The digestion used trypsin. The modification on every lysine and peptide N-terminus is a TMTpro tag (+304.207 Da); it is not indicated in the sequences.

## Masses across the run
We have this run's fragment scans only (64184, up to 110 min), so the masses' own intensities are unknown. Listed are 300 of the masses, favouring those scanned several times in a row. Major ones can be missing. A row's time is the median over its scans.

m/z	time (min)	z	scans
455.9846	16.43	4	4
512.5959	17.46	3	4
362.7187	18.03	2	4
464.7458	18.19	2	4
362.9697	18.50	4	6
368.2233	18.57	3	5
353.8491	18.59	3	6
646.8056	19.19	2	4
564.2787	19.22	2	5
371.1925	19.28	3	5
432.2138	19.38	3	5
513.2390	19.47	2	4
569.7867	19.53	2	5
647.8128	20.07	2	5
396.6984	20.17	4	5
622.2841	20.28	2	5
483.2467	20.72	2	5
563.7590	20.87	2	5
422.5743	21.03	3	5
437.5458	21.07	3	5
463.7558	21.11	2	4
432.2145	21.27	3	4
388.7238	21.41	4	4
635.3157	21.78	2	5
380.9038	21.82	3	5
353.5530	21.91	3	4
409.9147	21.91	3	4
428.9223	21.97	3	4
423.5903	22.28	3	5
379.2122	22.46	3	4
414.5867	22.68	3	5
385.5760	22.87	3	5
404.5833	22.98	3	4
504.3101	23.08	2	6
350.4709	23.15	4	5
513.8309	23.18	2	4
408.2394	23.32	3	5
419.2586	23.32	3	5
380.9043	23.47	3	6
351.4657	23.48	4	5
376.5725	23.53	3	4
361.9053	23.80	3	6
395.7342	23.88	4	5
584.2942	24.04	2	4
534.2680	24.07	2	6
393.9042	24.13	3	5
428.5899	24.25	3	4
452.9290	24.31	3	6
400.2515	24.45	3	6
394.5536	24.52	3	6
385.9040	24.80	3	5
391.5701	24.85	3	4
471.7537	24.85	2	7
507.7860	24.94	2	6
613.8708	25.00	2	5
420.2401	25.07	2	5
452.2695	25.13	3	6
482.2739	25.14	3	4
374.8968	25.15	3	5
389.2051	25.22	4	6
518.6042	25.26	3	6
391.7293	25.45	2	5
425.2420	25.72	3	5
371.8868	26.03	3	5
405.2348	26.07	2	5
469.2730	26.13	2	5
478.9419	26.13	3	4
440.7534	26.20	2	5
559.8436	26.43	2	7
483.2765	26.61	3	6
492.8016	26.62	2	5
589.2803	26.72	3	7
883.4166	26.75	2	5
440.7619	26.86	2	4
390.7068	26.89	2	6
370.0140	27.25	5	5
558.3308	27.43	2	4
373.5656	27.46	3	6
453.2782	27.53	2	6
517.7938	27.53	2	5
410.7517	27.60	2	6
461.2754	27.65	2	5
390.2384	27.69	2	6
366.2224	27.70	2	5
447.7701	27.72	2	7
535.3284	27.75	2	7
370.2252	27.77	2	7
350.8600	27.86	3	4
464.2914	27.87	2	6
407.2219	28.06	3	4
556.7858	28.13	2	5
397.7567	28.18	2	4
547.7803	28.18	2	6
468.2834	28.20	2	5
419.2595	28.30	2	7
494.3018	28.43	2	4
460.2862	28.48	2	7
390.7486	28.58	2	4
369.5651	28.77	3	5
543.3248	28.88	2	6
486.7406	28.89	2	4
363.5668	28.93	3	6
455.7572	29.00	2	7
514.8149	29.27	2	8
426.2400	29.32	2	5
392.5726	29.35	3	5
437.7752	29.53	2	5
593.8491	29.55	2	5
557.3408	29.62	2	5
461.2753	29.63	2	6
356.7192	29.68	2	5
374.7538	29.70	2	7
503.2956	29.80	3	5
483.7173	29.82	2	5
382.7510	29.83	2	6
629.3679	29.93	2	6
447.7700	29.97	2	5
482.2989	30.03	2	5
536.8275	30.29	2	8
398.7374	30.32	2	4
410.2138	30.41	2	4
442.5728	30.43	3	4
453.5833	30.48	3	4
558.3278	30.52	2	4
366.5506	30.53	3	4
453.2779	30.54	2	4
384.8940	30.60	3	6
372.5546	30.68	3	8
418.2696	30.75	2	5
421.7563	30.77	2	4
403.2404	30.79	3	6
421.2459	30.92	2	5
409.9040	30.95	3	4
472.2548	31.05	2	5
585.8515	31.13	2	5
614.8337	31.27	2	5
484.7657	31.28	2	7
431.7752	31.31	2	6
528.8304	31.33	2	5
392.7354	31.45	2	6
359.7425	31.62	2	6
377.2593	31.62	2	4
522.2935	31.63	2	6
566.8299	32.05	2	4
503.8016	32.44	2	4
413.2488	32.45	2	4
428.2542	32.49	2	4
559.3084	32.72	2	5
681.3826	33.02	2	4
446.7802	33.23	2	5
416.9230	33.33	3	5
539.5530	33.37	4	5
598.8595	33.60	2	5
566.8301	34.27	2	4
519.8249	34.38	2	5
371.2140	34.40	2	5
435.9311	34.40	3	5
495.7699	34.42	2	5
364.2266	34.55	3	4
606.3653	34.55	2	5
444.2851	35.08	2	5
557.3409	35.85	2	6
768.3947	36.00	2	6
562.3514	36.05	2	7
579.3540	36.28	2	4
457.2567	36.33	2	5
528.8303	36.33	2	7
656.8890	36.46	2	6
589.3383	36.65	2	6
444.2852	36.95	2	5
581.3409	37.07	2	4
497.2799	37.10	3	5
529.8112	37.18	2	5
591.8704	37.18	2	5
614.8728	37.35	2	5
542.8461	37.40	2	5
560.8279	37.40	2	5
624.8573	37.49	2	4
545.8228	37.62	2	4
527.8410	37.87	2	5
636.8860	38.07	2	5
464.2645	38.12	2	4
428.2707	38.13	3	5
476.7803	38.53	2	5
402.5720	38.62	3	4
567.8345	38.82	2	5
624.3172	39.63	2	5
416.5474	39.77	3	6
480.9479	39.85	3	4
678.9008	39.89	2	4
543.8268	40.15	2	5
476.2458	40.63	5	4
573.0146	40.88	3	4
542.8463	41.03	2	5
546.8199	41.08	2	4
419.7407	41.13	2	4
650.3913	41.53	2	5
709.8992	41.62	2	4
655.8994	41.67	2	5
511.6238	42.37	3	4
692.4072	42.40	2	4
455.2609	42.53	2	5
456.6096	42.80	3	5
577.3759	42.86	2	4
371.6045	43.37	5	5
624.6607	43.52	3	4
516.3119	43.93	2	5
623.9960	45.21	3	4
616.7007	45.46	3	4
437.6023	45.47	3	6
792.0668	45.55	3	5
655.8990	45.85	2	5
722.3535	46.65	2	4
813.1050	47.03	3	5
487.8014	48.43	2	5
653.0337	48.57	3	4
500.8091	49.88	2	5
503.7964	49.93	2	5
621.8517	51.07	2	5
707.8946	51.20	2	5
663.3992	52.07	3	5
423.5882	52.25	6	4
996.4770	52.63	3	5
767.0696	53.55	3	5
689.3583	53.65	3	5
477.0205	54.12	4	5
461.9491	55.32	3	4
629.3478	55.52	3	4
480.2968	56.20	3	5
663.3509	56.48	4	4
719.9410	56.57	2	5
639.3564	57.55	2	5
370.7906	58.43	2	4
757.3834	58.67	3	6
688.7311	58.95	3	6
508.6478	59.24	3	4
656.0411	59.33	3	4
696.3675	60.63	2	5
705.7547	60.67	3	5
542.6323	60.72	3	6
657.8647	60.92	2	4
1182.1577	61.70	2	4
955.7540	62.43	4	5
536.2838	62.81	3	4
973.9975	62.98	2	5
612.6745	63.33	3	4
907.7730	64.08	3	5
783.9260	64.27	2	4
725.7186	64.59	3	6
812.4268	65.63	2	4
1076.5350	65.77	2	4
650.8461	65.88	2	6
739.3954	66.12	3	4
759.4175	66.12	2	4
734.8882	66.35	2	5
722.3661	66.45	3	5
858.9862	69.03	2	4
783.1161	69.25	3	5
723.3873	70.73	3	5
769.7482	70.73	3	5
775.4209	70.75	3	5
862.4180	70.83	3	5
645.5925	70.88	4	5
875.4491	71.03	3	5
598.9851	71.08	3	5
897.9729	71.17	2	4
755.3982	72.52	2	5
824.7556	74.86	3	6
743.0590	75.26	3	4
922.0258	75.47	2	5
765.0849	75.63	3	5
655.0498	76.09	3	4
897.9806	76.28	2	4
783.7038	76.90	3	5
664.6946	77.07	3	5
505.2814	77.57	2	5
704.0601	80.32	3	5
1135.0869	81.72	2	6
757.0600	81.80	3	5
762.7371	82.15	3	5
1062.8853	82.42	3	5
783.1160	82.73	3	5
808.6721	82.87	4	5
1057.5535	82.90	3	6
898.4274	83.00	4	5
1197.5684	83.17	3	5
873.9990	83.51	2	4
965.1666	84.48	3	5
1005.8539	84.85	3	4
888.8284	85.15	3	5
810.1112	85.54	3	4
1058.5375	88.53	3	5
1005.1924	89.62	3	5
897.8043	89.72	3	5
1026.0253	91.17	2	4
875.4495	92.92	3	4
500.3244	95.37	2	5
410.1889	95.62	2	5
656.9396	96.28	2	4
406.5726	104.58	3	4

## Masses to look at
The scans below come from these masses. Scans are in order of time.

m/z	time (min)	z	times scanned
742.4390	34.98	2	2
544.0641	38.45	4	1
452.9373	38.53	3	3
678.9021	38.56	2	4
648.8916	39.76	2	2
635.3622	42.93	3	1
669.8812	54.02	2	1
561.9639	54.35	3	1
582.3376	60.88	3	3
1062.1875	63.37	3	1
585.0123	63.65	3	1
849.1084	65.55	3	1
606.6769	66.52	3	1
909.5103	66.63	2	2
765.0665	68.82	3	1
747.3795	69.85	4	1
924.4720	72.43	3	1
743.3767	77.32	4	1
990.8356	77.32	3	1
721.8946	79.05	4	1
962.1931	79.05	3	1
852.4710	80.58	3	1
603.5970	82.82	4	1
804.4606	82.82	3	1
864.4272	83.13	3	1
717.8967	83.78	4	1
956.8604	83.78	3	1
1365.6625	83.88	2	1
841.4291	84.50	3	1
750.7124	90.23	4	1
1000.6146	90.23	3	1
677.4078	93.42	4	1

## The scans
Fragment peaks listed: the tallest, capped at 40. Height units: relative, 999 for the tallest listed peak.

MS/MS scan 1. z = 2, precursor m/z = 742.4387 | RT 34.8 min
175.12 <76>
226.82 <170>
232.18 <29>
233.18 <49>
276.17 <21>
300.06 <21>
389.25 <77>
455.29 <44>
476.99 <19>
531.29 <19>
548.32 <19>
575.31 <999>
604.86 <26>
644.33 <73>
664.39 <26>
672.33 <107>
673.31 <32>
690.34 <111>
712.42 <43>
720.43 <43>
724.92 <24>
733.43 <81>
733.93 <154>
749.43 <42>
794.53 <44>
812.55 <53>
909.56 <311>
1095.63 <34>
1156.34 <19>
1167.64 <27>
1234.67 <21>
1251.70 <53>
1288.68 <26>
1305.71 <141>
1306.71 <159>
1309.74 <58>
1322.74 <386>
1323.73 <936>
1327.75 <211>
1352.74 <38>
Proposed peptide: GKN[+0.9840]GELTR [firm]
Marked peaks:
- y1, 175.12
- y2, 276.17
- y3, 389.25
- b5^2, 548.32
- y5, 575.31
- b6^2, 604.86
- y6-18, 672.33
- y6-17, 673.31
- y6, 690.34
- prec-18^2, 733.43
- prec-17^2, 733.93
- b2, 794.53
- b3, 909.56
- b5, 1095.63

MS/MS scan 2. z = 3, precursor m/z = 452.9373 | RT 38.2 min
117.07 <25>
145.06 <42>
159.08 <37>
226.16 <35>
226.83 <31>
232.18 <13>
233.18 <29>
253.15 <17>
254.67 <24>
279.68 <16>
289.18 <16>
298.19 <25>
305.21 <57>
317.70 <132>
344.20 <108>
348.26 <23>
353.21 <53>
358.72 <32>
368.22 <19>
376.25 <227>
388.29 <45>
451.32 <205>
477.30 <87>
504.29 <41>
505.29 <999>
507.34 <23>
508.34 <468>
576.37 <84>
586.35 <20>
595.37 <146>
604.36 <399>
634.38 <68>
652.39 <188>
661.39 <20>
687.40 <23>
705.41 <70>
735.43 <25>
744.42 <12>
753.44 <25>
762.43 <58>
Proposed peptide: AEVTGSGK [firm]
Marked peaks:
- internal-GS-28, 117.07
- internal-GS, 145.06
- internal-TG, 159.08
- y1^2, 226.16
- y2^2, 254.67
- y3-18^2, 289.18
- y3^2, 298.19
- tag ion, 305.21
- y4-18^2, 317.70
- a1, 348.26
- y5-18^2, 368.22
- b1, 376.25
- y1, 451.32
- a2, 477.30
- b2, 505.29
- y2, 508.34
- a3, 576.37
- b3-18, 586.35
- y3, 595.37
- b3, 604.36
- y4-18, 634.38
- y4, 652.39
- b4-18, 687.40
- b4, 705.41
- y5-18, 735.43
- b5-18, 744.42
- y5, 753.44
- b5, 762.43

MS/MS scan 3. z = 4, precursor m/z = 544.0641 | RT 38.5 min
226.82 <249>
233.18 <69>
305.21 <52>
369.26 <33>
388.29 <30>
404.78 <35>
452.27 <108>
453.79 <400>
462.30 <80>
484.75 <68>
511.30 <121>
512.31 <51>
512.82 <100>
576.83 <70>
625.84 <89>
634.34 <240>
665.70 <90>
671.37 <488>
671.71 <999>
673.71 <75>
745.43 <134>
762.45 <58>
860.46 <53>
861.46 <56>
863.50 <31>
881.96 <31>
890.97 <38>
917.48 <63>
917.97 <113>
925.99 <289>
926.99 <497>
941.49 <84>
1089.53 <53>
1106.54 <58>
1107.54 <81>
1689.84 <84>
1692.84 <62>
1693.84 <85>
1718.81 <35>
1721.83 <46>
Proposed peptide: KADNDDLGKER [firm]
Marked peaks:
- tag ion, 305.21
- b1^2, 369.26
- b2^2, 404.78
- y5^2, 453.79
- b3^2, 462.30
- y6^2, 511.30
- b5^2, 576.83
- y8^2, 625.84
- b6^2, 634.34

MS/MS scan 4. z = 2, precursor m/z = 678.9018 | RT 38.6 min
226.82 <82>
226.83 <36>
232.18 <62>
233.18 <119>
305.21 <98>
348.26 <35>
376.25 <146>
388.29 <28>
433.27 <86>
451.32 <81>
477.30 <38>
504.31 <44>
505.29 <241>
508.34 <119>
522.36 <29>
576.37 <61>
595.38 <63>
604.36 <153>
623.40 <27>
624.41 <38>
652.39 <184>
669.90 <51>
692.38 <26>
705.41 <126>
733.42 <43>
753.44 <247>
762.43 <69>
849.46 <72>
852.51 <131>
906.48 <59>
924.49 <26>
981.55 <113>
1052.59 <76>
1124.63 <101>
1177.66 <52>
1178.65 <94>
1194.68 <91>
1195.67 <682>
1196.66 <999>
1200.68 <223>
The same neutral mass as scan 2, at another charge and at about the same time. The peaks in common include scan 2's b3, b4, b5, y1, y2, y3, y4 and y5.
Proposed peptide: AEVTGSGK [firm]
Marked peaks:
- tag ion, 305.21
- a1, 348.26
- b1, 376.25
- y1, 451.32
- a2, 477.30
- b2, 505.29
- y2, 508.34
- a3, 576.37
- y3, 595.38
- b3, 604.36
- y4, 652.39
- prec-18^2, 669.90
- b4, 705.41
- y5, 753.44
- b5, 762.43
- b6, 849.46
- y6, 852.51
- b7, 906.48
- y7, 981.55

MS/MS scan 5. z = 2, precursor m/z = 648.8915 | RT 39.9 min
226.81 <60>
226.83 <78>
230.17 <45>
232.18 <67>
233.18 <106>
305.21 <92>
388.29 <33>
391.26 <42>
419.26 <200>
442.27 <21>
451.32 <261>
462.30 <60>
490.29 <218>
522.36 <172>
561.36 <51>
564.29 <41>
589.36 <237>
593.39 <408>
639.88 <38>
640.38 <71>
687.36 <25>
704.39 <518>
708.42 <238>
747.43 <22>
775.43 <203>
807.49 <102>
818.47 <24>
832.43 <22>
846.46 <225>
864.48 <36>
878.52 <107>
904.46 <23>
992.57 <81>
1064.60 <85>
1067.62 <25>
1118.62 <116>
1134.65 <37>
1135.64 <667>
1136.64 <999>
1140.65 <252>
Proposed peptide: NAVDAAK [firm]
Marked peaks:
- tag ion, 305.21
- a1, 391.26
- b1, 419.26
- y1, 451.32
- a2, 462.30
- b2, 490.29
- y2, 522.36
- a3, 561.36
- b3, 589.36
- y3, 593.39
- prec-18^2, 639.88
- prec-17^2, 640.38
- b4-17, 687.36
- b4, 704.39
- y4, 708.42
- a5, 747.43
- b5, 775.43
- y5, 807.49
- a6, 818.47
- b6, 846.46
- y6, 878.52

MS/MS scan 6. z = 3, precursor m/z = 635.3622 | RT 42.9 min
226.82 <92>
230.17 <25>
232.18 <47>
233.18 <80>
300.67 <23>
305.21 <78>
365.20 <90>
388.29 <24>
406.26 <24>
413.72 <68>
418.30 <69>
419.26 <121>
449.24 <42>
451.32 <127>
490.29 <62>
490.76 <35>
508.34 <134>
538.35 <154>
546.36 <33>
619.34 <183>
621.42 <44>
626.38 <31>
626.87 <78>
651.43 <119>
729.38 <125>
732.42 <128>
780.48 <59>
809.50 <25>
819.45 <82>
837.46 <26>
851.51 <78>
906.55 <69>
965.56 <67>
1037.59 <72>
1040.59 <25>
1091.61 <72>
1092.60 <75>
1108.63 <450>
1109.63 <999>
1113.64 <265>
Proposed peptide: THGQ[+0.9840]PATPSTIGK [firm]
Marked peaks:
- b3^2, 300.67
- tag ion, 305.21
- b4^2, 365.20
- b1, 406.26
- b5^2, 413.72
- b6^2, 449.24
- y1, 451.32
- b7-18^2, 490.76
- y2, 508.34
- y3, 621.42
- b4, 729.38
- y5, 809.50
- y6, 906.55

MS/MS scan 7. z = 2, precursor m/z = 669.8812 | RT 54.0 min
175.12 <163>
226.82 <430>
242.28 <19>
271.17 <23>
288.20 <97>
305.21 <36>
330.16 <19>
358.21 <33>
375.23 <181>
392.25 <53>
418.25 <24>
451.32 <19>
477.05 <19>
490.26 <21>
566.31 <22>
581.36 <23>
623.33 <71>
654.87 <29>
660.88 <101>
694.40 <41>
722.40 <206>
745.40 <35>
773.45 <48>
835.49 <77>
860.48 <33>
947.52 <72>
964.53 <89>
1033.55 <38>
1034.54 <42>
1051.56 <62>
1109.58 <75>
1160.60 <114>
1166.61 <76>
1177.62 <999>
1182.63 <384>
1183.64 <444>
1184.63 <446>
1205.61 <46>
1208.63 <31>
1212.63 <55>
Proposed peptide: SSSGVLESIR [firm]
Marked peaks:
- y1, 175.12
- y2-17, 271.17
- y2, 288.20
- tag ion, 305.21
- internal-LES, 330.16
- y3-17, 358.21
- y3, 375.23
- b1, 392.25
- b3, 566.31
- b4, 623.33
- prec-18^2, 660.88
- a5, 694.40
- b5, 722.40
- y7, 773.45
- b6, 835.49
- y8, 860.48
- y9, 947.52
- b7, 964.53
- b8-18, 1033.55
- b8, 1051.56

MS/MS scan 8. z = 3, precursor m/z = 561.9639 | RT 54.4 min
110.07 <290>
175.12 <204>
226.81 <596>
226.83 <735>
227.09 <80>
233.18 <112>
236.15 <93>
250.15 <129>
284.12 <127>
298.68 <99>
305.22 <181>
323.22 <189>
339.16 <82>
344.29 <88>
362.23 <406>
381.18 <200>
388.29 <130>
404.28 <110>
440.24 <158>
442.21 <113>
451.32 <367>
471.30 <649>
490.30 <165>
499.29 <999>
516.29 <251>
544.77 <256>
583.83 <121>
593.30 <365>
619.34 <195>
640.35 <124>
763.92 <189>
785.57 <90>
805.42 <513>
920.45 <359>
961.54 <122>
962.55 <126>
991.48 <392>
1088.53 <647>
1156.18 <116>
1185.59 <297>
Proposed peptide: GHPPADWETLTR [firm]
Marked peaks:
- imm(H), 110.07
- y1, 175.12
- b2^2, 250.15
- internal-PAD, 284.12
- b3^2, 298.68
- tag ion, 305.22
- b1, 362.23
- internal-PPAD, 381.18
- b6^2, 440.24
- a2, 471.30
- y4, 490.30
- b2, 499.29
- y9^2, 544.77
- y10^2, 593.30
- y5, 619.34
- y6, 805.42
- y7, 920.45
- y8, 991.48
- y9, 1088.53
- y10, 1185.59

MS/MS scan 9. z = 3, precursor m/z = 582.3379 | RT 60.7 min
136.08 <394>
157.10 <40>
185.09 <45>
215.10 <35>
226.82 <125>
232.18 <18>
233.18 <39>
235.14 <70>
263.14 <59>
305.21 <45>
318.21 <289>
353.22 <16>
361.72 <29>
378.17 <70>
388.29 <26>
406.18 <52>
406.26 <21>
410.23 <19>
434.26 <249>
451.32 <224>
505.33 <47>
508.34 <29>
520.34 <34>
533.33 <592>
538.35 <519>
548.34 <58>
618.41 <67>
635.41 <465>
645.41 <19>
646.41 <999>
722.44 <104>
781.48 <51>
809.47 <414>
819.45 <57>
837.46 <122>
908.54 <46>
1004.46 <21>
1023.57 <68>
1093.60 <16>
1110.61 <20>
Proposed peptide: EVIYVDSPSK [firm]
Marked peaks:
- imm(Y), 136.08
- internal-SP-28, 157.10
- internal-SP, 185.09
- internal-VD, 215.10
- internal-YV-28, 235.14
- internal-YV, 263.14
- tag ion, 305.21
- y3^2, 318.21
- y4^2, 361.72
- internal-YVD, 378.17
- a1, 406.26
- y5-18^2, 410.23
- b1, 434.26
- y1, 451.32
- a2, 505.33
- y2-18, 520.34
- b2, 533.33
- y2, 538.35
- a3, 618.41
- y3, 635.41
- b3, 646.41
- y4, 722.44
- a4, 781.48
- b4, 809.47
- y5-18, 819.45
- y5, 837.46
- b5, 908.54
- b6, 1023.57
- b7, 1110.61

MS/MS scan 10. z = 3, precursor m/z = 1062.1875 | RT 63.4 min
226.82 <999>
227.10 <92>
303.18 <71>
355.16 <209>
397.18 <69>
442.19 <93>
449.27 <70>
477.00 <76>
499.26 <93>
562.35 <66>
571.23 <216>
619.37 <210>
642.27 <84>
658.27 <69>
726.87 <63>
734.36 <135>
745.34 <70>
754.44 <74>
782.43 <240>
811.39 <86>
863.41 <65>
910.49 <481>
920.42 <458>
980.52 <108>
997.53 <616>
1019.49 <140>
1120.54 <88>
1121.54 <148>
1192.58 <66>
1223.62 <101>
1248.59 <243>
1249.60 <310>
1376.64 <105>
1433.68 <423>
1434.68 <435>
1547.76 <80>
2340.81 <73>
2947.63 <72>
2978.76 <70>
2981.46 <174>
Proposed peptide: GSLGYQSPEQTDAIGGAGATVGESMNVQR [firm]
Marked peaks:
- internal-PE, 227.10
- y2, 303.18
- internal-PEQ, 355.16
- internal-QSPE, 442.19
- b2, 449.27
- y4-17, 499.26
- b3, 562.35
- internal-PEQTD, 571.23
- b4, 619.37
- internal-PEQTDA, 642.27
- y6, 734.36
- a5, 754.44
- b5, 782.43
- y7, 863.41
- b6, 910.49
- y8, 920.42
- b7, 997.53
- y9, 1019.49
- y10, 1120.54
- b9, 1223.62
- y12, 1248.59
- y12+i, 1249.60
- y14, 1376.64
- y15, 1433.68
- y15+i, 1434.68

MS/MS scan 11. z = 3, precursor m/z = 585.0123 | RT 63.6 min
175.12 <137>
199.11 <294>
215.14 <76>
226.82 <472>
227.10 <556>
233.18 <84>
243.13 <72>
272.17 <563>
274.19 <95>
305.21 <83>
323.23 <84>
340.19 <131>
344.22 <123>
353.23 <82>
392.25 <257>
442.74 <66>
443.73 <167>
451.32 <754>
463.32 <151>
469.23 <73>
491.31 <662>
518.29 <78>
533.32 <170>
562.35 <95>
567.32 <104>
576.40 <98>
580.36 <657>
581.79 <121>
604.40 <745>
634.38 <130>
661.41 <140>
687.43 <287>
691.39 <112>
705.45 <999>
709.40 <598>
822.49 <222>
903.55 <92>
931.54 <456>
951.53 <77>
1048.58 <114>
Proposed peptide: SVITPEIEQ[+0.9840]K [firm]
Marked peaks:
- internal-TP, 199.11
- internal-IT, 215.14
- internal-PE, 227.10
- internal-EI, 243.13
- tag ion, 305.21
- internal-PEI, 340.19
- b1, 392.25
- y1, 451.32
- a2, 463.32
- internal-PEIE, 469.23
- b2, 491.31
- y2-18, 562.35
- a3, 576.40
- y2, 580.36
- b3, 604.40
- b4-18, 687.43
- y3-18, 691.39
- b4, 705.45
- y3, 709.40
- y4, 822.49
- a6, 903.55
- b6, 931.54
- y5, 951.53
- y6, 1048.58

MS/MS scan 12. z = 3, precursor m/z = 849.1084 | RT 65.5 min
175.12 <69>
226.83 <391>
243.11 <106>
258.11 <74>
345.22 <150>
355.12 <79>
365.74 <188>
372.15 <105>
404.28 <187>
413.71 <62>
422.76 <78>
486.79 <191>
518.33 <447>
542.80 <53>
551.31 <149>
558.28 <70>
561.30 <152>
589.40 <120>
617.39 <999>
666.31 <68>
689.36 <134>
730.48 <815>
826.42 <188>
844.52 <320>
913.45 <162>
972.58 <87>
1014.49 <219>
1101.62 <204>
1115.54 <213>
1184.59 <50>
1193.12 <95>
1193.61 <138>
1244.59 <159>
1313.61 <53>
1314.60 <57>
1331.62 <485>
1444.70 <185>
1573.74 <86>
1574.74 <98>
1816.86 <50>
Proposed peptide: VNVLNQEISETTSHQSEGIR [firm]
Marked peaks:
- y1, 175.12
- internal-NQ, 243.11
- internal-QE, 258.11
- y3, 345.22
- internal-NQE, 372.15
- b1, 404.28
- y7^2, 413.71
- b2, 518.33
- y10^2, 558.28
- y5, 561.30
- a3, 589.40
- b3, 617.39
- y12^2, 666.31
- y6, 689.36
- b4, 730.48
- y7, 826.42
- b5, 844.52
- y8, 913.45
- b6, 972.58
- y9, 1014.49
- b7, 1101.62
- y10, 1115.54
- y11, 1244.59
- y12-18, 1313.61
- y12-17, 1314.60
- y12, 1331.62
- y13, 1444.70
- y14, 1573.74
- y14+i, 1574.74

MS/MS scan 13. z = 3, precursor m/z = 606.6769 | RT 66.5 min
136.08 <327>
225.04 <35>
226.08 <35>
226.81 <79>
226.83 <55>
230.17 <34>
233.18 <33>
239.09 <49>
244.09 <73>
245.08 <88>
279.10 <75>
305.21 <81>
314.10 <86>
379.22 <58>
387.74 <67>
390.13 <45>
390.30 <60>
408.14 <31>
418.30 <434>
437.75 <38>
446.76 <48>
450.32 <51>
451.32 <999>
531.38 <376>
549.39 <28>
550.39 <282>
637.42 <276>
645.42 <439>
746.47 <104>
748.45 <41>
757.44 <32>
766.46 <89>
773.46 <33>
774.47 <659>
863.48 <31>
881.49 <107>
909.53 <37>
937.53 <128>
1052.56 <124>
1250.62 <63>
Proposed peptide: LINEYDESVK [firm]
Marked peaks:
- imm(Y), 136.08
- internal-NE-18, 226.08
- internal-NE, 244.09
- internal-DE, 245.08
- internal-YD, 279.10
- tag ion, 305.21
- internal-EYD-18, 390.13
- a1, 390.30
- internal-EYD, 408.14
- b1, 418.30
- y1, 451.32
- b2, 531.38
- y2, 550.39
- y3, 637.42
- b3, 645.42
- a4, 746.47
- y4-18, 748.45
- b4-17, 757.44
- y4, 766.46
- b4, 774.47
- y5-18, 863.48
- y5, 881.49
- a5, 909.53
- b5, 937.53
- b6, 1052.56
- b8-18, 1250.62

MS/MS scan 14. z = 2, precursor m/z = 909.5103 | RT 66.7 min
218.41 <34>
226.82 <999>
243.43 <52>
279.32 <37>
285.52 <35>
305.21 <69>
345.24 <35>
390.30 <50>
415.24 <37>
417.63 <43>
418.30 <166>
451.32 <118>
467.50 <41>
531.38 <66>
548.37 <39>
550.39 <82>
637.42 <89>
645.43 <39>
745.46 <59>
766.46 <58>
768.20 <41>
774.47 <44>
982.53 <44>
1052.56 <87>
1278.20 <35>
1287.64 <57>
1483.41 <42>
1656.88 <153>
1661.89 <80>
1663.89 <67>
Same neutral mass as scan 13, in a different charge state and at about the same time. The peaks in common include scan 13's b2, b3, b4, b6, y1, y2, y3 and y4.
Proposed peptide: LINEYDESVK [firm]
Marked peaks:
- tag ion, 305.21
- a1, 390.30
- b1, 418.30
- y1, 451.32
- b2, 531.38
- y2, 550.39
- y3, 637.42
- b3, 645.43
- y4, 766.46
- b4, 774.47
- b6, 1052.56
- y8, 1287.64

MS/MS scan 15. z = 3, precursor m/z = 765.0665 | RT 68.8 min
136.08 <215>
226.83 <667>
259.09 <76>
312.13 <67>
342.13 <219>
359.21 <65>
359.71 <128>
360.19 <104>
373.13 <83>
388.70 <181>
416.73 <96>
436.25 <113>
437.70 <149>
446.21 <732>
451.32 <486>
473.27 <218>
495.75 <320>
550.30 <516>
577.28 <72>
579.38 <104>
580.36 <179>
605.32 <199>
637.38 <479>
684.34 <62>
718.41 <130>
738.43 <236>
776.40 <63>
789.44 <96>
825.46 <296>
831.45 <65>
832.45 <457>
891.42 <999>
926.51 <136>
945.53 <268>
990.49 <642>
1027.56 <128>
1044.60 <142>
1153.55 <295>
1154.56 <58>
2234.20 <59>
Proposed peptide: MNPEDVYLTTSTGEK [firm]
Marked peaks:
- imm(Y), 136.08
- internal-PED, 342.13
- b1, 436.25
- y1, 451.32
- b2, 550.30
- y2, 580.36
- y3, 637.38
- y4, 738.43
- b4, 776.40
- y5, 825.46
- b5, 891.42
- y6, 926.51
- b6, 990.49
- y7, 1027.56
- b7, 1153.55

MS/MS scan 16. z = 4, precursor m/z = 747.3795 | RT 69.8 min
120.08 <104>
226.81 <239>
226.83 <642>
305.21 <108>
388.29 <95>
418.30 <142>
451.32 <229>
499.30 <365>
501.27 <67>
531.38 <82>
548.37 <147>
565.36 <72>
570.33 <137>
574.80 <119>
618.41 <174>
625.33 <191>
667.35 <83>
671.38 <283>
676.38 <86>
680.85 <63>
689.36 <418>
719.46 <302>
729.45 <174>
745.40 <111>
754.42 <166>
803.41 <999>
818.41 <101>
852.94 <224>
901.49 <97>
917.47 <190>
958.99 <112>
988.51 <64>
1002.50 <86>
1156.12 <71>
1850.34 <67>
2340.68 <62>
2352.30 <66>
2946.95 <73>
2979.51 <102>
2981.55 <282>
Proposed peptide: ADRQPEFTQIDVETSFM[+15.9949]TAPQVR [firm]
Marked peaks:
- imm(F), 120.08
- tag ion, 305.21
- y4, 499.30
- b6^2, 501.27
- y5, 570.33
- b7^2, 574.80
- b8^2, 625.33
- y6, 671.38
- b9^2, 689.36
- y7-64, 754.42
- b11^2, 803.41
- y7, 818.41
- b12^2, 852.94
- b13^2, 917.47
- b14-18^2, 958.99
- b15-18^2, 1002.50

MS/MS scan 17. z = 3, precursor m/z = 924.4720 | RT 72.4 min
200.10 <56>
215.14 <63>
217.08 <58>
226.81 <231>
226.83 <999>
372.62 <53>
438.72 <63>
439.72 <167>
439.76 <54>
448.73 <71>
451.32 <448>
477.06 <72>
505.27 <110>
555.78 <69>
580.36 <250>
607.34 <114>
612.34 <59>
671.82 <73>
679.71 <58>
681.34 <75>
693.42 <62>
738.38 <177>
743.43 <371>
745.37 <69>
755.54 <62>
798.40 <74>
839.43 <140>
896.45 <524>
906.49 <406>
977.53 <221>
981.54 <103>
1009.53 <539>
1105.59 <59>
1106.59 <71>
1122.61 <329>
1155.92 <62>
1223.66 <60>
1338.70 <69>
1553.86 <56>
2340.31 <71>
Proposed peptide: TNSMTGIITDQEAQAYYEK [firm]
Marked peaks:
- internal-AQ, 200.10
- internal-IT, 215.14
- internal-TD, 217.08
- y1, 451.32
- y2, 580.36
- b3, 607.34
- b4, 738.38
- y3, 743.43
- b5, 839.43
- b6, 896.45
- y4, 906.49
- y5, 977.53
- a7, 981.54
- b7, 1009.53
- y6, 1105.59
- y6+i, 1106.59
- b8, 1122.61
- b9, 1223.66
- b10, 1338.70

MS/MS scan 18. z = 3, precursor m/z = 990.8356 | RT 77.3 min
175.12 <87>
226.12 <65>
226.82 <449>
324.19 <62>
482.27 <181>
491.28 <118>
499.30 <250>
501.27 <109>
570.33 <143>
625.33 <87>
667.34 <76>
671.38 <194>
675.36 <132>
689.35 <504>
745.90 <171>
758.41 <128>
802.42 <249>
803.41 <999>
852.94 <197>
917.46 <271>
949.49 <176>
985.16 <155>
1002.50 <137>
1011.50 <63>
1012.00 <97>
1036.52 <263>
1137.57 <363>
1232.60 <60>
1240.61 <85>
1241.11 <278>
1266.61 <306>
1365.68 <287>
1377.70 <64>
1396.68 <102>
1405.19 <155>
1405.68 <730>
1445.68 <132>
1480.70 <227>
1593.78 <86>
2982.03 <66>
Against scan 16, this peptide measures about 16.00 Da lighter. Shared peaks include that scan's b8^2, b9^2, b11^2, b12^2, b13^2, y4, y5 and y6. Shifted by that mass: scan 16's y7 to 802.42.
Proposed peptide: ADRQPEFTQIDVETSFMTAPQVR [firm]
Marked peaks:
- y1, 175.12
- internal-QP, 226.12
- b3^2, 324.19
- y4-17, 482.27
- b2, 491.28
- y4, 499.30
- b6^2, 501.27
- y5, 570.33
- b8^2, 625.33
- y6, 671.38
- b9^2, 689.35
- b10^2, 745.90
- b4-17, 758.41
- y7, 802.42
- b11^2, 803.41
- b12^2, 852.94
- b13^2, 917.46
- y8, 949.49
- prec-17^3, 985.16
- b15-18^2, 1002.50
- b15^2, 1011.50
- b15^2+i, 1012.00
- y9, 1036.52
- y10, 1137.57
- y21^2, 1240.61
- y11, 1266.61
- y12, 1365.68
- b9, 1377.70
- y13, 1480.70
- y14, 1593.78

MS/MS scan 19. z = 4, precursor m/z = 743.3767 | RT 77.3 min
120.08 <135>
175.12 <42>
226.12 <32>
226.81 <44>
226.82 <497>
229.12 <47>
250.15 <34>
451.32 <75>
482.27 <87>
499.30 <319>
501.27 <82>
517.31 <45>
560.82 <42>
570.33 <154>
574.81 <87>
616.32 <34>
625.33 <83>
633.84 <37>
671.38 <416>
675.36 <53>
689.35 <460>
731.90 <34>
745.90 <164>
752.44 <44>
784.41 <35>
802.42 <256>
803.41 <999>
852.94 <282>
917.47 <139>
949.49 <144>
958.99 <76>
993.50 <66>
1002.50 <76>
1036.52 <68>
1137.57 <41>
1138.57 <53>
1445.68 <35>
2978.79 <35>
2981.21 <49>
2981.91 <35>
Same neutral mass as scan 18, in a different charge state and at about the same time. The peaks in common include that scan's y1, y4, y5, y6, y7, y8, y9 and y10.
Proposed peptide: ADRQPEFTQIDVETSFMTAPQVR [firm]
Marked peaks:
- imm(F), 120.08
- y1, 175.12
- internal-QP, 226.12
- internal-ID, 229.12
- y4^2, 250.15
- y4-17, 482.27
- y4, 499.30
- b6^2, 501.27
- y5, 570.33
- b7^2, 574.81
- b8-18^2, 616.32
- b8^2, 625.33
- y6, 671.38
- b9^2, 689.35
- b10^2, 745.90
- y7-18, 784.41
- y7, 802.42
- b11^2, 803.41
- b12^2, 852.94
- b13^2, 917.47
- y8, 949.49
- b14-18^2, 958.99
- b15-18^2, 1002.50
- y9, 1036.52
- y10, 1137.57
- y10+i, 1138.57

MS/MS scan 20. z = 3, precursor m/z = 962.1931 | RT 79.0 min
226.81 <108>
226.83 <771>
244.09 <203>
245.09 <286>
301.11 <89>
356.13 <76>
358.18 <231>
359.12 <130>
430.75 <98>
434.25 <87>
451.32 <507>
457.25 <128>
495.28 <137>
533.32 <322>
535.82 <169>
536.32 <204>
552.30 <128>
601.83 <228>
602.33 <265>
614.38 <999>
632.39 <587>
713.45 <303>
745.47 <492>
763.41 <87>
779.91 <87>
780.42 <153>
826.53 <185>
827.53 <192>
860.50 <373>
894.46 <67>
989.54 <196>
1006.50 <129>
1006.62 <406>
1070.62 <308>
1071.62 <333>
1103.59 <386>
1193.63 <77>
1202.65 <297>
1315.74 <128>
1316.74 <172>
Proposed peptide: EVVIDENVINEGAQPM[+15.9949]LVYK [firm]
Marked peaks:
- internal-EN, 244.09
- internal-PM[+15.9949], 245.09
- internal-NEG, 301.11
- internal-PM[+15.9949]L, 358.18
- internal-DEN, 359.12
- b1, 434.25
- y1, 451.32
- internal-PM[+15.9949]LV, 457.25
- b2, 533.32
- y6^2, 535.82
- y6^2+i, 536.32
- y2, 614.38
- b3, 632.39
- y3, 713.45
- b4, 745.47
- y4, 826.53
- y4+i, 827.53
- b5, 860.50
- b6, 989.54
- y6-64, 1006.62
- y6, 1070.62
- y6+i, 1071.62
- b7, 1103.59
- b8, 1202.65
- b9, 1315.74
- b9+i, 1316.74

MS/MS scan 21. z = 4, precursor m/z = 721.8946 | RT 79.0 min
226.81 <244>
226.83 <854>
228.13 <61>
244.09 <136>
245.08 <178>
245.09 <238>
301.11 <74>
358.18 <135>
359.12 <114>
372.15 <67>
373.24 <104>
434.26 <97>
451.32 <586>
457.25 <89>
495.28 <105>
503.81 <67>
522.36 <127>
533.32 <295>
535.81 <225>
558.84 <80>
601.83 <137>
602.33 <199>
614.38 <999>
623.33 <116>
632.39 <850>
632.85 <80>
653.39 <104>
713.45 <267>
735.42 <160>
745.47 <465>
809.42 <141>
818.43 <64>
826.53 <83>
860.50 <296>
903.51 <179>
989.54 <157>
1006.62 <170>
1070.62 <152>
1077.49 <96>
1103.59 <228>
The same neutral mass as scan 20, in a different charge state and at about the same time. Recurring here: that scan's b6, b7, y1, y2, y3, y4, y6 and y6^2.
Proposed peptide: EVVIDENVINEGAQPM[+15.9949]LVYK [firm]
Marked peaks:
- internal-IN, 228.13
- internal-EN, 244.09
- internal-DE, 245.08
- internal-PM[+15.9949], 245.09
- internal-NEG, 301.11
- internal-PM[+15.9949]L, 358.18
- internal-DEN, 359.12
- internal-NEGA, 372.15
- b1, 434.26
- y1, 451.32
- internal-PM[+15.9949]LV, 457.25
- y6-64^2, 503.81
- b2, 533.32
- y6^2, 535.81
- y2, 614.38
- b3, 632.39
- y3, 713.45
- b4, 745.47
- y4, 826.53
- b5, 860.50
- b6, 989.54
- y6-64, 1006.62
- y6, 1070.62
- b7, 1103.59

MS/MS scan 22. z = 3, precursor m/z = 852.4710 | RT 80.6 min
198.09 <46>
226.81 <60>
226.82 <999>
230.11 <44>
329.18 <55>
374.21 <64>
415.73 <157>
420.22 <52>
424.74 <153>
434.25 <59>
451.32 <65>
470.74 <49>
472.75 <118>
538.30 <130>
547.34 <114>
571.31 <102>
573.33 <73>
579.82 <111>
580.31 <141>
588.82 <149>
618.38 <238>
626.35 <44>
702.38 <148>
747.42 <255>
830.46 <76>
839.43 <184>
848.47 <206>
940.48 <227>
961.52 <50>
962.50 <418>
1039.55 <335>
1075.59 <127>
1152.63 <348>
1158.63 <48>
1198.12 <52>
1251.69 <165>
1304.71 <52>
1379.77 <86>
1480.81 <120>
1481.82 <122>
Proposed peptide: ELAETNITQVIVTHEVEVAR [firm]
Marked peaks:
- internal-TQ, 230.11
- internal-TNI, 329.18
- y7^2, 420.22
- b1, 434.25
- y8^2, 470.74
- b2, 547.34
- y5, 573.33
- b3, 618.38
- y11^2, 626.35
- y6, 702.38
- b4, 747.42
- b5-18, 830.46
- y7, 839.43
- b5, 848.47
- y8, 940.48
- b6, 962.50
- y9, 1039.55
- b7, 1075.59
- y10, 1152.63
- b8-18, 1158.63
- y11, 1251.69
- b9, 1304.71
- y12, 1379.77
- y13, 1480.81
- y13+i, 1481.82

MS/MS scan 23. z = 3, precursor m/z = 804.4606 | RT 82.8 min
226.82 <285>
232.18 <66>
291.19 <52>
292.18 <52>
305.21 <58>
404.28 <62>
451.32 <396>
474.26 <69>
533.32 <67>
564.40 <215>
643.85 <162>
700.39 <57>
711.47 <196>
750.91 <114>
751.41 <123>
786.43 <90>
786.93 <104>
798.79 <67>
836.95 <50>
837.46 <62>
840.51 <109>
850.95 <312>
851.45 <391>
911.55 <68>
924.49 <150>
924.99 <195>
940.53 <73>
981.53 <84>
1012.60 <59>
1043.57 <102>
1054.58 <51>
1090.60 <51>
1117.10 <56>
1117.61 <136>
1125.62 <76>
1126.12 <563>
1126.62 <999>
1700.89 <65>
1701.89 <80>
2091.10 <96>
Proposed peptide: VEERELPELTAEFIK [firm]
Marked peaks:
- tag ion, 305.21
- b1, 404.28
- y1, 451.32
- b5^2, 474.26
- b2, 533.32
- y2, 564.40
- b8^2, 643.85
- b9^2, 700.39
- y3, 711.47
- b10^2, 750.91
- b10^2+i, 751.41
- b11^2, 786.43
- b11^2+i, 786.93
- prec-17^3, 798.79
- y4, 840.51
- b12^2, 850.95
- b12^2+i, 851.45
- y5, 911.55
- b13^2, 924.49
- b13^2+i, 924.99
- y6, 1012.60
- b6-17, 1043.57
- b12, 1700.89
- b12+i, 1701.89

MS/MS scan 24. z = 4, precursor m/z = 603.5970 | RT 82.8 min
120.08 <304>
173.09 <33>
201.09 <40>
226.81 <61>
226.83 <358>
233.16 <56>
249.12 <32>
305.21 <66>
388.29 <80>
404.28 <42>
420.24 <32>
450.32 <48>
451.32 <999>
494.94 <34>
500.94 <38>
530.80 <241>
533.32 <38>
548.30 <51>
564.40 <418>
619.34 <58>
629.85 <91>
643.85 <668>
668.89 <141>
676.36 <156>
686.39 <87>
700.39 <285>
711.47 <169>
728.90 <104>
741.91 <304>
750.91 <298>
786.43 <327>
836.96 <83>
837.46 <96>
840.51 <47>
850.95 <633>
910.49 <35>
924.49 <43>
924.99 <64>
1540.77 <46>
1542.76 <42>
Same neutral mass as scan 23, at another charge and at about the same time. Shared peaks include scan 23's b10^2, b11^2, b12^2, b13^2, y1, y2, y3 and y4.
Proposed peptide: VEERELPELTAEFIK [firm]
Marked peaks:
- imm(F), 120.08
- internal-TA, 173.09
- internal-AE, 201.09
- tag ion, 305.21
- b1, 404.28
- y1, 451.32
- b6^2, 530.80
- b2, 533.32
- y2, 564.40
- b8^2, 643.85
- b9^2, 700.39
- y3, 711.47
- b10-18^2, 741.91
- b10^2, 750.91
- b11^2, 786.43
- y4, 840.51
- b12^2, 850.95
- b13^2, 924.49
- b13^2+i, 924.99

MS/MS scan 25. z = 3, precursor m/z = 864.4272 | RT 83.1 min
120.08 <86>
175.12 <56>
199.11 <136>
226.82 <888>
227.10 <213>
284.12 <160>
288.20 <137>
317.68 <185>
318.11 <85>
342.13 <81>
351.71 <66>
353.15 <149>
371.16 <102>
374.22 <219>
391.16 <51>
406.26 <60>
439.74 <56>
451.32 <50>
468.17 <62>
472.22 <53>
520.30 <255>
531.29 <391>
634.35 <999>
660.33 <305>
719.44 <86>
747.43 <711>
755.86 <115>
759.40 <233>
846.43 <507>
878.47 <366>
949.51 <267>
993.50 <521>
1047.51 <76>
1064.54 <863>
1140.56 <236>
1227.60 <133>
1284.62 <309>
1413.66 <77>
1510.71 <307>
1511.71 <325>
Proposed peptide: none found

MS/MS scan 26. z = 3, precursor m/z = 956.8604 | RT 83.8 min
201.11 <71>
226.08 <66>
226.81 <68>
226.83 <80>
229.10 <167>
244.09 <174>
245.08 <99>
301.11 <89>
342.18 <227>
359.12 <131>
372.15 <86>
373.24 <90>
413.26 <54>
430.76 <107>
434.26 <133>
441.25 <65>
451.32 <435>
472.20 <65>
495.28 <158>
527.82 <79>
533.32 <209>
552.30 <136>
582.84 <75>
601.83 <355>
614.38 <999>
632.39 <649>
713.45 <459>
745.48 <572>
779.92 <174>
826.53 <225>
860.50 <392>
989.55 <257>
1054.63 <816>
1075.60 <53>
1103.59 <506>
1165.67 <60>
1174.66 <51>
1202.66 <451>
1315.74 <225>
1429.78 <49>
Against scan 21, this peptide measures about 15.99 Da lighter. The peaks in common include that scan's b4, b5, b6, b7, y1, y2, y3 and y4. Moved by the same mass, divided by the ion's charge: that scan's y6 to 1054.63, y6^2 to 527.82.
Proposed peptide: EVVIDENVINEGAQPMLVYK [firm]
Marked peaks:
- internal-PM-28, 201.11
- internal-EN-18, 226.08
- internal-PM, 229.10
- internal-EN, 244.09
- internal-DE, 245.08
- internal-NEG, 301.11
- internal-PML, 342.18
- internal-DEN, 359.12
- internal-NEGA, 372.15
- b1, 434.26
- internal-PMLV, 441.25
- y1, 451.32
- internal-IDEN, 472.20
- y6^2, 527.82
- b2, 533.32
- y2, 614.38
- b3, 632.39
- y3, 713.45
- b4, 745.48
- y4, 826.53
- b5, 860.50
- b6, 989.55
- y6, 1054.63
- a7, 1075.60
- b7, 1103.59
- y7-17, 1165.67
- a8, 1174.66
- b8, 1202.66
- b9, 1315.74
- b10, 1429.78

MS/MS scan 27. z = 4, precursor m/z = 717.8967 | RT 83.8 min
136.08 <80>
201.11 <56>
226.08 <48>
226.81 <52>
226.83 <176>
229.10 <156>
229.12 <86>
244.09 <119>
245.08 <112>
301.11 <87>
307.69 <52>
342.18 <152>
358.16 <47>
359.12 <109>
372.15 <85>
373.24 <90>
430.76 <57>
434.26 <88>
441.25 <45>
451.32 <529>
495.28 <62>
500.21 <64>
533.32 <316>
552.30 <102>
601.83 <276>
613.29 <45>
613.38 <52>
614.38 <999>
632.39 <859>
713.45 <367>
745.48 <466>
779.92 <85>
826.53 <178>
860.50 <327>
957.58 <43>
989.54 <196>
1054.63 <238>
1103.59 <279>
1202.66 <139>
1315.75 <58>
Same neutral mass as scan 26, in a different charge state and at about the same time. The peaks in common include scan 26's b7, b8, b9, y1, y2, y3, y4 and y6.
Proposed peptide: EVVIDENVINEGAQPMLVYK [firm]
Marked peaks:
- imm(Y), 136.08
- internal-PM-28, 201.11
- internal-EN-18, 226.08
- internal-PM, 229.10
- internal-ID, 229.12
- internal-EN, 244.09
- internal-DE, 245.08
- internal-NEG, 301.11
- y2^2, 307.69
- internal-PML, 342.18
- internal-IDE, 358.16
- internal-DEN, 359.12
- internal-NEGA, 372.15
- b1, 434.26
- internal-PMLV, 441.25
- y1, 451.32
- b2, 533.32
- y2, 614.38
- b3, 632.39
- y3, 713.45
- b4, 745.48
- y4, 826.53
- b5, 860.50
- y5, 957.58
- b6, 989.54
- y6, 1054.63
- b7, 1103.59
- b8, 1202.66
- b9, 1315.75

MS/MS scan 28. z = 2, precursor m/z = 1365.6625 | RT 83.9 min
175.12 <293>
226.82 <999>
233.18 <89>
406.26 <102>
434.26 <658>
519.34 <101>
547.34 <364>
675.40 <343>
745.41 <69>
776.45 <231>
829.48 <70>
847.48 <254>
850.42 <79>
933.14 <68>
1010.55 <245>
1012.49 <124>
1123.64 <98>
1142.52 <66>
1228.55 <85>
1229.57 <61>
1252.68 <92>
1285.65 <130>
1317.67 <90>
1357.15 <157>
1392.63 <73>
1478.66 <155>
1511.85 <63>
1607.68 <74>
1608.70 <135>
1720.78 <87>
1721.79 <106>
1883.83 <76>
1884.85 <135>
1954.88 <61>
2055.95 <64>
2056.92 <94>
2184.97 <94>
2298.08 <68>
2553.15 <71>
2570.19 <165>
Proposed peptide: EIQTAYLESYSEYGQNIFDR [firm]
Marked peaks:
- y1, 175.12
- a1, 406.26
- b1, 434.26
- a2, 519.34
- b2, 547.34
- b3, 675.40
- b4, 776.45
- b5-18, 829.48
- b5, 847.48
- b6, 1010.55
- y8, 1012.49
- b7, 1123.64
- y10, 1228.55
- b8, 1252.68
- prec-17^2, 1357.15
- y12, 1478.66
- y13, 1607.68
- y14, 1720.78
- y14+i, 1721.79
- y15, 1883.83
- y16, 1954.88
- y17, 2055.95

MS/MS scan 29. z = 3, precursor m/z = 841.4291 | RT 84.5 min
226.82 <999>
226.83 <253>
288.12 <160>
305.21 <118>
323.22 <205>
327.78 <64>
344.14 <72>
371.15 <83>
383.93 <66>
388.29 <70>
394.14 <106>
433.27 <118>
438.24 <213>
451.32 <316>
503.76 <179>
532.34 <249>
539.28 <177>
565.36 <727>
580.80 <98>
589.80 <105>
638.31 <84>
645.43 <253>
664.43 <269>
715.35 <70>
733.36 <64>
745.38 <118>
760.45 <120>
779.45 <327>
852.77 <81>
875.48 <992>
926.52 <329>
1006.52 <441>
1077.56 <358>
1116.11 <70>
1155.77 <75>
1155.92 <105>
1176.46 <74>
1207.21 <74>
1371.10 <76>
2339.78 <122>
Proposed peptide: QVIDDMATDATMFDVNK [firm]
Marked peaks:
- internal-ATD, 288.12
- tag ion, 305.21
- internal-IDD, 344.14
- internal-MFD, 394.14
- b1, 433.27
- y1, 451.32
- b2, 532.34
- y2, 565.36
- b3, 645.43
- y3, 664.43
- b4, 760.45
- y4, 779.45
- b5, 875.48
- y5, 926.52
- b6, 1006.52
- b7, 1077.56

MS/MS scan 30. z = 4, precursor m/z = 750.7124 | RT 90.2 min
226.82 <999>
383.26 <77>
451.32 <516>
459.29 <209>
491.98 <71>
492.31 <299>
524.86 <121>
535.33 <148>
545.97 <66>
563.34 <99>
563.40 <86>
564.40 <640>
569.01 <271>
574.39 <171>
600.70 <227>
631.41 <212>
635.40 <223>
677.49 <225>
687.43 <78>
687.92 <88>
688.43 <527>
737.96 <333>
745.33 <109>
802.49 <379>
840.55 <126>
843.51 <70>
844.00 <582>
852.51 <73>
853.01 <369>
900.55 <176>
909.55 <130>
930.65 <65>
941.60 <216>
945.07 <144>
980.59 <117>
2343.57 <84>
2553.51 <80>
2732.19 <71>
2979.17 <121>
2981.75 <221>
Proposed peptide: KPTIVNNVETLAAVTYIIK [firm]
Marked peaks:
- y1, 451.32
- b4^2, 524.86
- y2, 564.40
- b5^2, 574.39
- b6^2, 631.41
- y3, 677.49
- b7^2, 688.43
- b8^2, 737.96
- b9^2, 802.49
- y4, 840.55
- b10-18^2, 844.00
- b10^2, 853.01
- b11-18^2, 900.55
- b11^2, 909.55
- y5, 941.60
- b12^2, 945.07
- b13^2, 980.59

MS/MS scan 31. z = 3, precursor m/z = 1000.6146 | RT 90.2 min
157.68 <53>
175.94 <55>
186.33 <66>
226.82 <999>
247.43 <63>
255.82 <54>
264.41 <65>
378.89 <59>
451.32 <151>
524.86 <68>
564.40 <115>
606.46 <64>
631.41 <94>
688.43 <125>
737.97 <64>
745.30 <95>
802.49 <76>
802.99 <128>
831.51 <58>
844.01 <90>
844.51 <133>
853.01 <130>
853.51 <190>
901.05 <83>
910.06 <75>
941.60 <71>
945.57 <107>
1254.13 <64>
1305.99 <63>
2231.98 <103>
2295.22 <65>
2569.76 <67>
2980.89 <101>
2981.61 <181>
The same neutral mass as scan 30, in a different charge state and at about the same time. The peaks in common include that scan's b6^2, b7^2, b8^2, b9^2, b10^2, y1, y2 and y5.
Proposed peptide: KPTIVNNVETLAAVTYIIK [firm]
Marked peaks:
- y1, 451.32
- b4^2, 524.86
- y2, 564.40
- b6^2, 631.41
- b7^2, 688.43
- b8^2, 737.97
- b9^2, 802.49
- b9^2+i, 802.99
- b10-18^2, 844.01
- b10-17^2, 844.51
- b10^2, 853.01
- b10^2+i, 853.51
- b11-17^2, 901.05
- y5, 941.60

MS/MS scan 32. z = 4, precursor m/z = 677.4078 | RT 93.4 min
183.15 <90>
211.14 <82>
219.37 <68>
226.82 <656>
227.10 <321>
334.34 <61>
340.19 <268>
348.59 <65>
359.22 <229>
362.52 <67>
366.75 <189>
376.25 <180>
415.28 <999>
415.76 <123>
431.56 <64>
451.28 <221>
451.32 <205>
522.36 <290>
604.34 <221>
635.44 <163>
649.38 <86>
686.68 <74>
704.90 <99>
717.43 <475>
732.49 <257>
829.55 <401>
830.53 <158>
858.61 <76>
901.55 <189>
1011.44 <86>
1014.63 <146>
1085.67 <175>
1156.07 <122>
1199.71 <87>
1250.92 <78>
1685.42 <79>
Proposed peptide: APMILALANPEPEILPPLAK [firm]
Marked peaks:
- internal-LP-28, 183.15
- internal-LP, 211.14
- internal-PE, 227.10
- internal-PEI, 340.19
- y4^2, 366.75
- b1, 376.25
- y5^2, 415.28
- y1, 451.32
- y2, 522.36
- b3, 604.34
- y3, 635.44
- b4, 717.43
- y4, 732.49
- y5, 829.55
- b6, 901.55
- b7, 1014.63
- b8, 1085.67
- b9, 1199.71

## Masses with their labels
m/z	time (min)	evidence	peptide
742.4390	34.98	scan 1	GKN[+0.9840]GELTR
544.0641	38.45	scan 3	KADNDDLGKER
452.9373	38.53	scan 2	AEVTGSGK
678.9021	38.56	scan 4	AEVTGSGK
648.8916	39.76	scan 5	NAVDAAK
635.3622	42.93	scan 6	THGQ[+0.9840]PATPSTIGK
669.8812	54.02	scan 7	SSSGVLESIR
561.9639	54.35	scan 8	GHPPADWETLTR
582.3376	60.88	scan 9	EVIYVDSPSK
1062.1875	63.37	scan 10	GSLGYQSPEQTDAIGGAGATVGESMNVQR
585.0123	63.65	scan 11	SVITPEIEQ[+0.9840]K
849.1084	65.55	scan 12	VNVLNQEISETTSHQSEGIR
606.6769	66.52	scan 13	LINEYDESVK
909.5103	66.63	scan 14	LINEYDESVK
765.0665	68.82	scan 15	MNPEDVYLTTSTGEK
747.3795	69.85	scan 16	ADRQPEFTQIDVETSFM[+15.9949]TAPQVR
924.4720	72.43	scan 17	TNSMTGIITDQEAQAYYEK
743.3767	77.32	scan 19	ADRQPEFTQIDVETSFMTAPQVR
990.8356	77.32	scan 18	ADRQPEFTQIDVETSFMTAPQVR
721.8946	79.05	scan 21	EVVIDENVINEGAQPM[+15.9949]LVYK
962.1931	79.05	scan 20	EVVIDENVINEGAQPM[+15.9949]LVYK
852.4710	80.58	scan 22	ELAETNITQVIVTHEVEVAR
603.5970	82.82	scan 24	VEERELPELTAEFIK
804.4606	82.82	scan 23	VEERELPELTAEFIK
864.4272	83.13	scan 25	unknown
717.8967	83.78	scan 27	EVVIDENVINEGAQPMLVYK
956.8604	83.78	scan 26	EVVIDENVINEGAQPMLVYK
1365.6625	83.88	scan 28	EIQTAYLESYSEYGQNIFDR
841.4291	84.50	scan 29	QVIDDMATDATMFDVNK
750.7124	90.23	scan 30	KPTIVNNVETLAAVTYIIK
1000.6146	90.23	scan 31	KPTIVNNVETLAAVTYIIK
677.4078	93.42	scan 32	APMILALANPEPEILPPLAK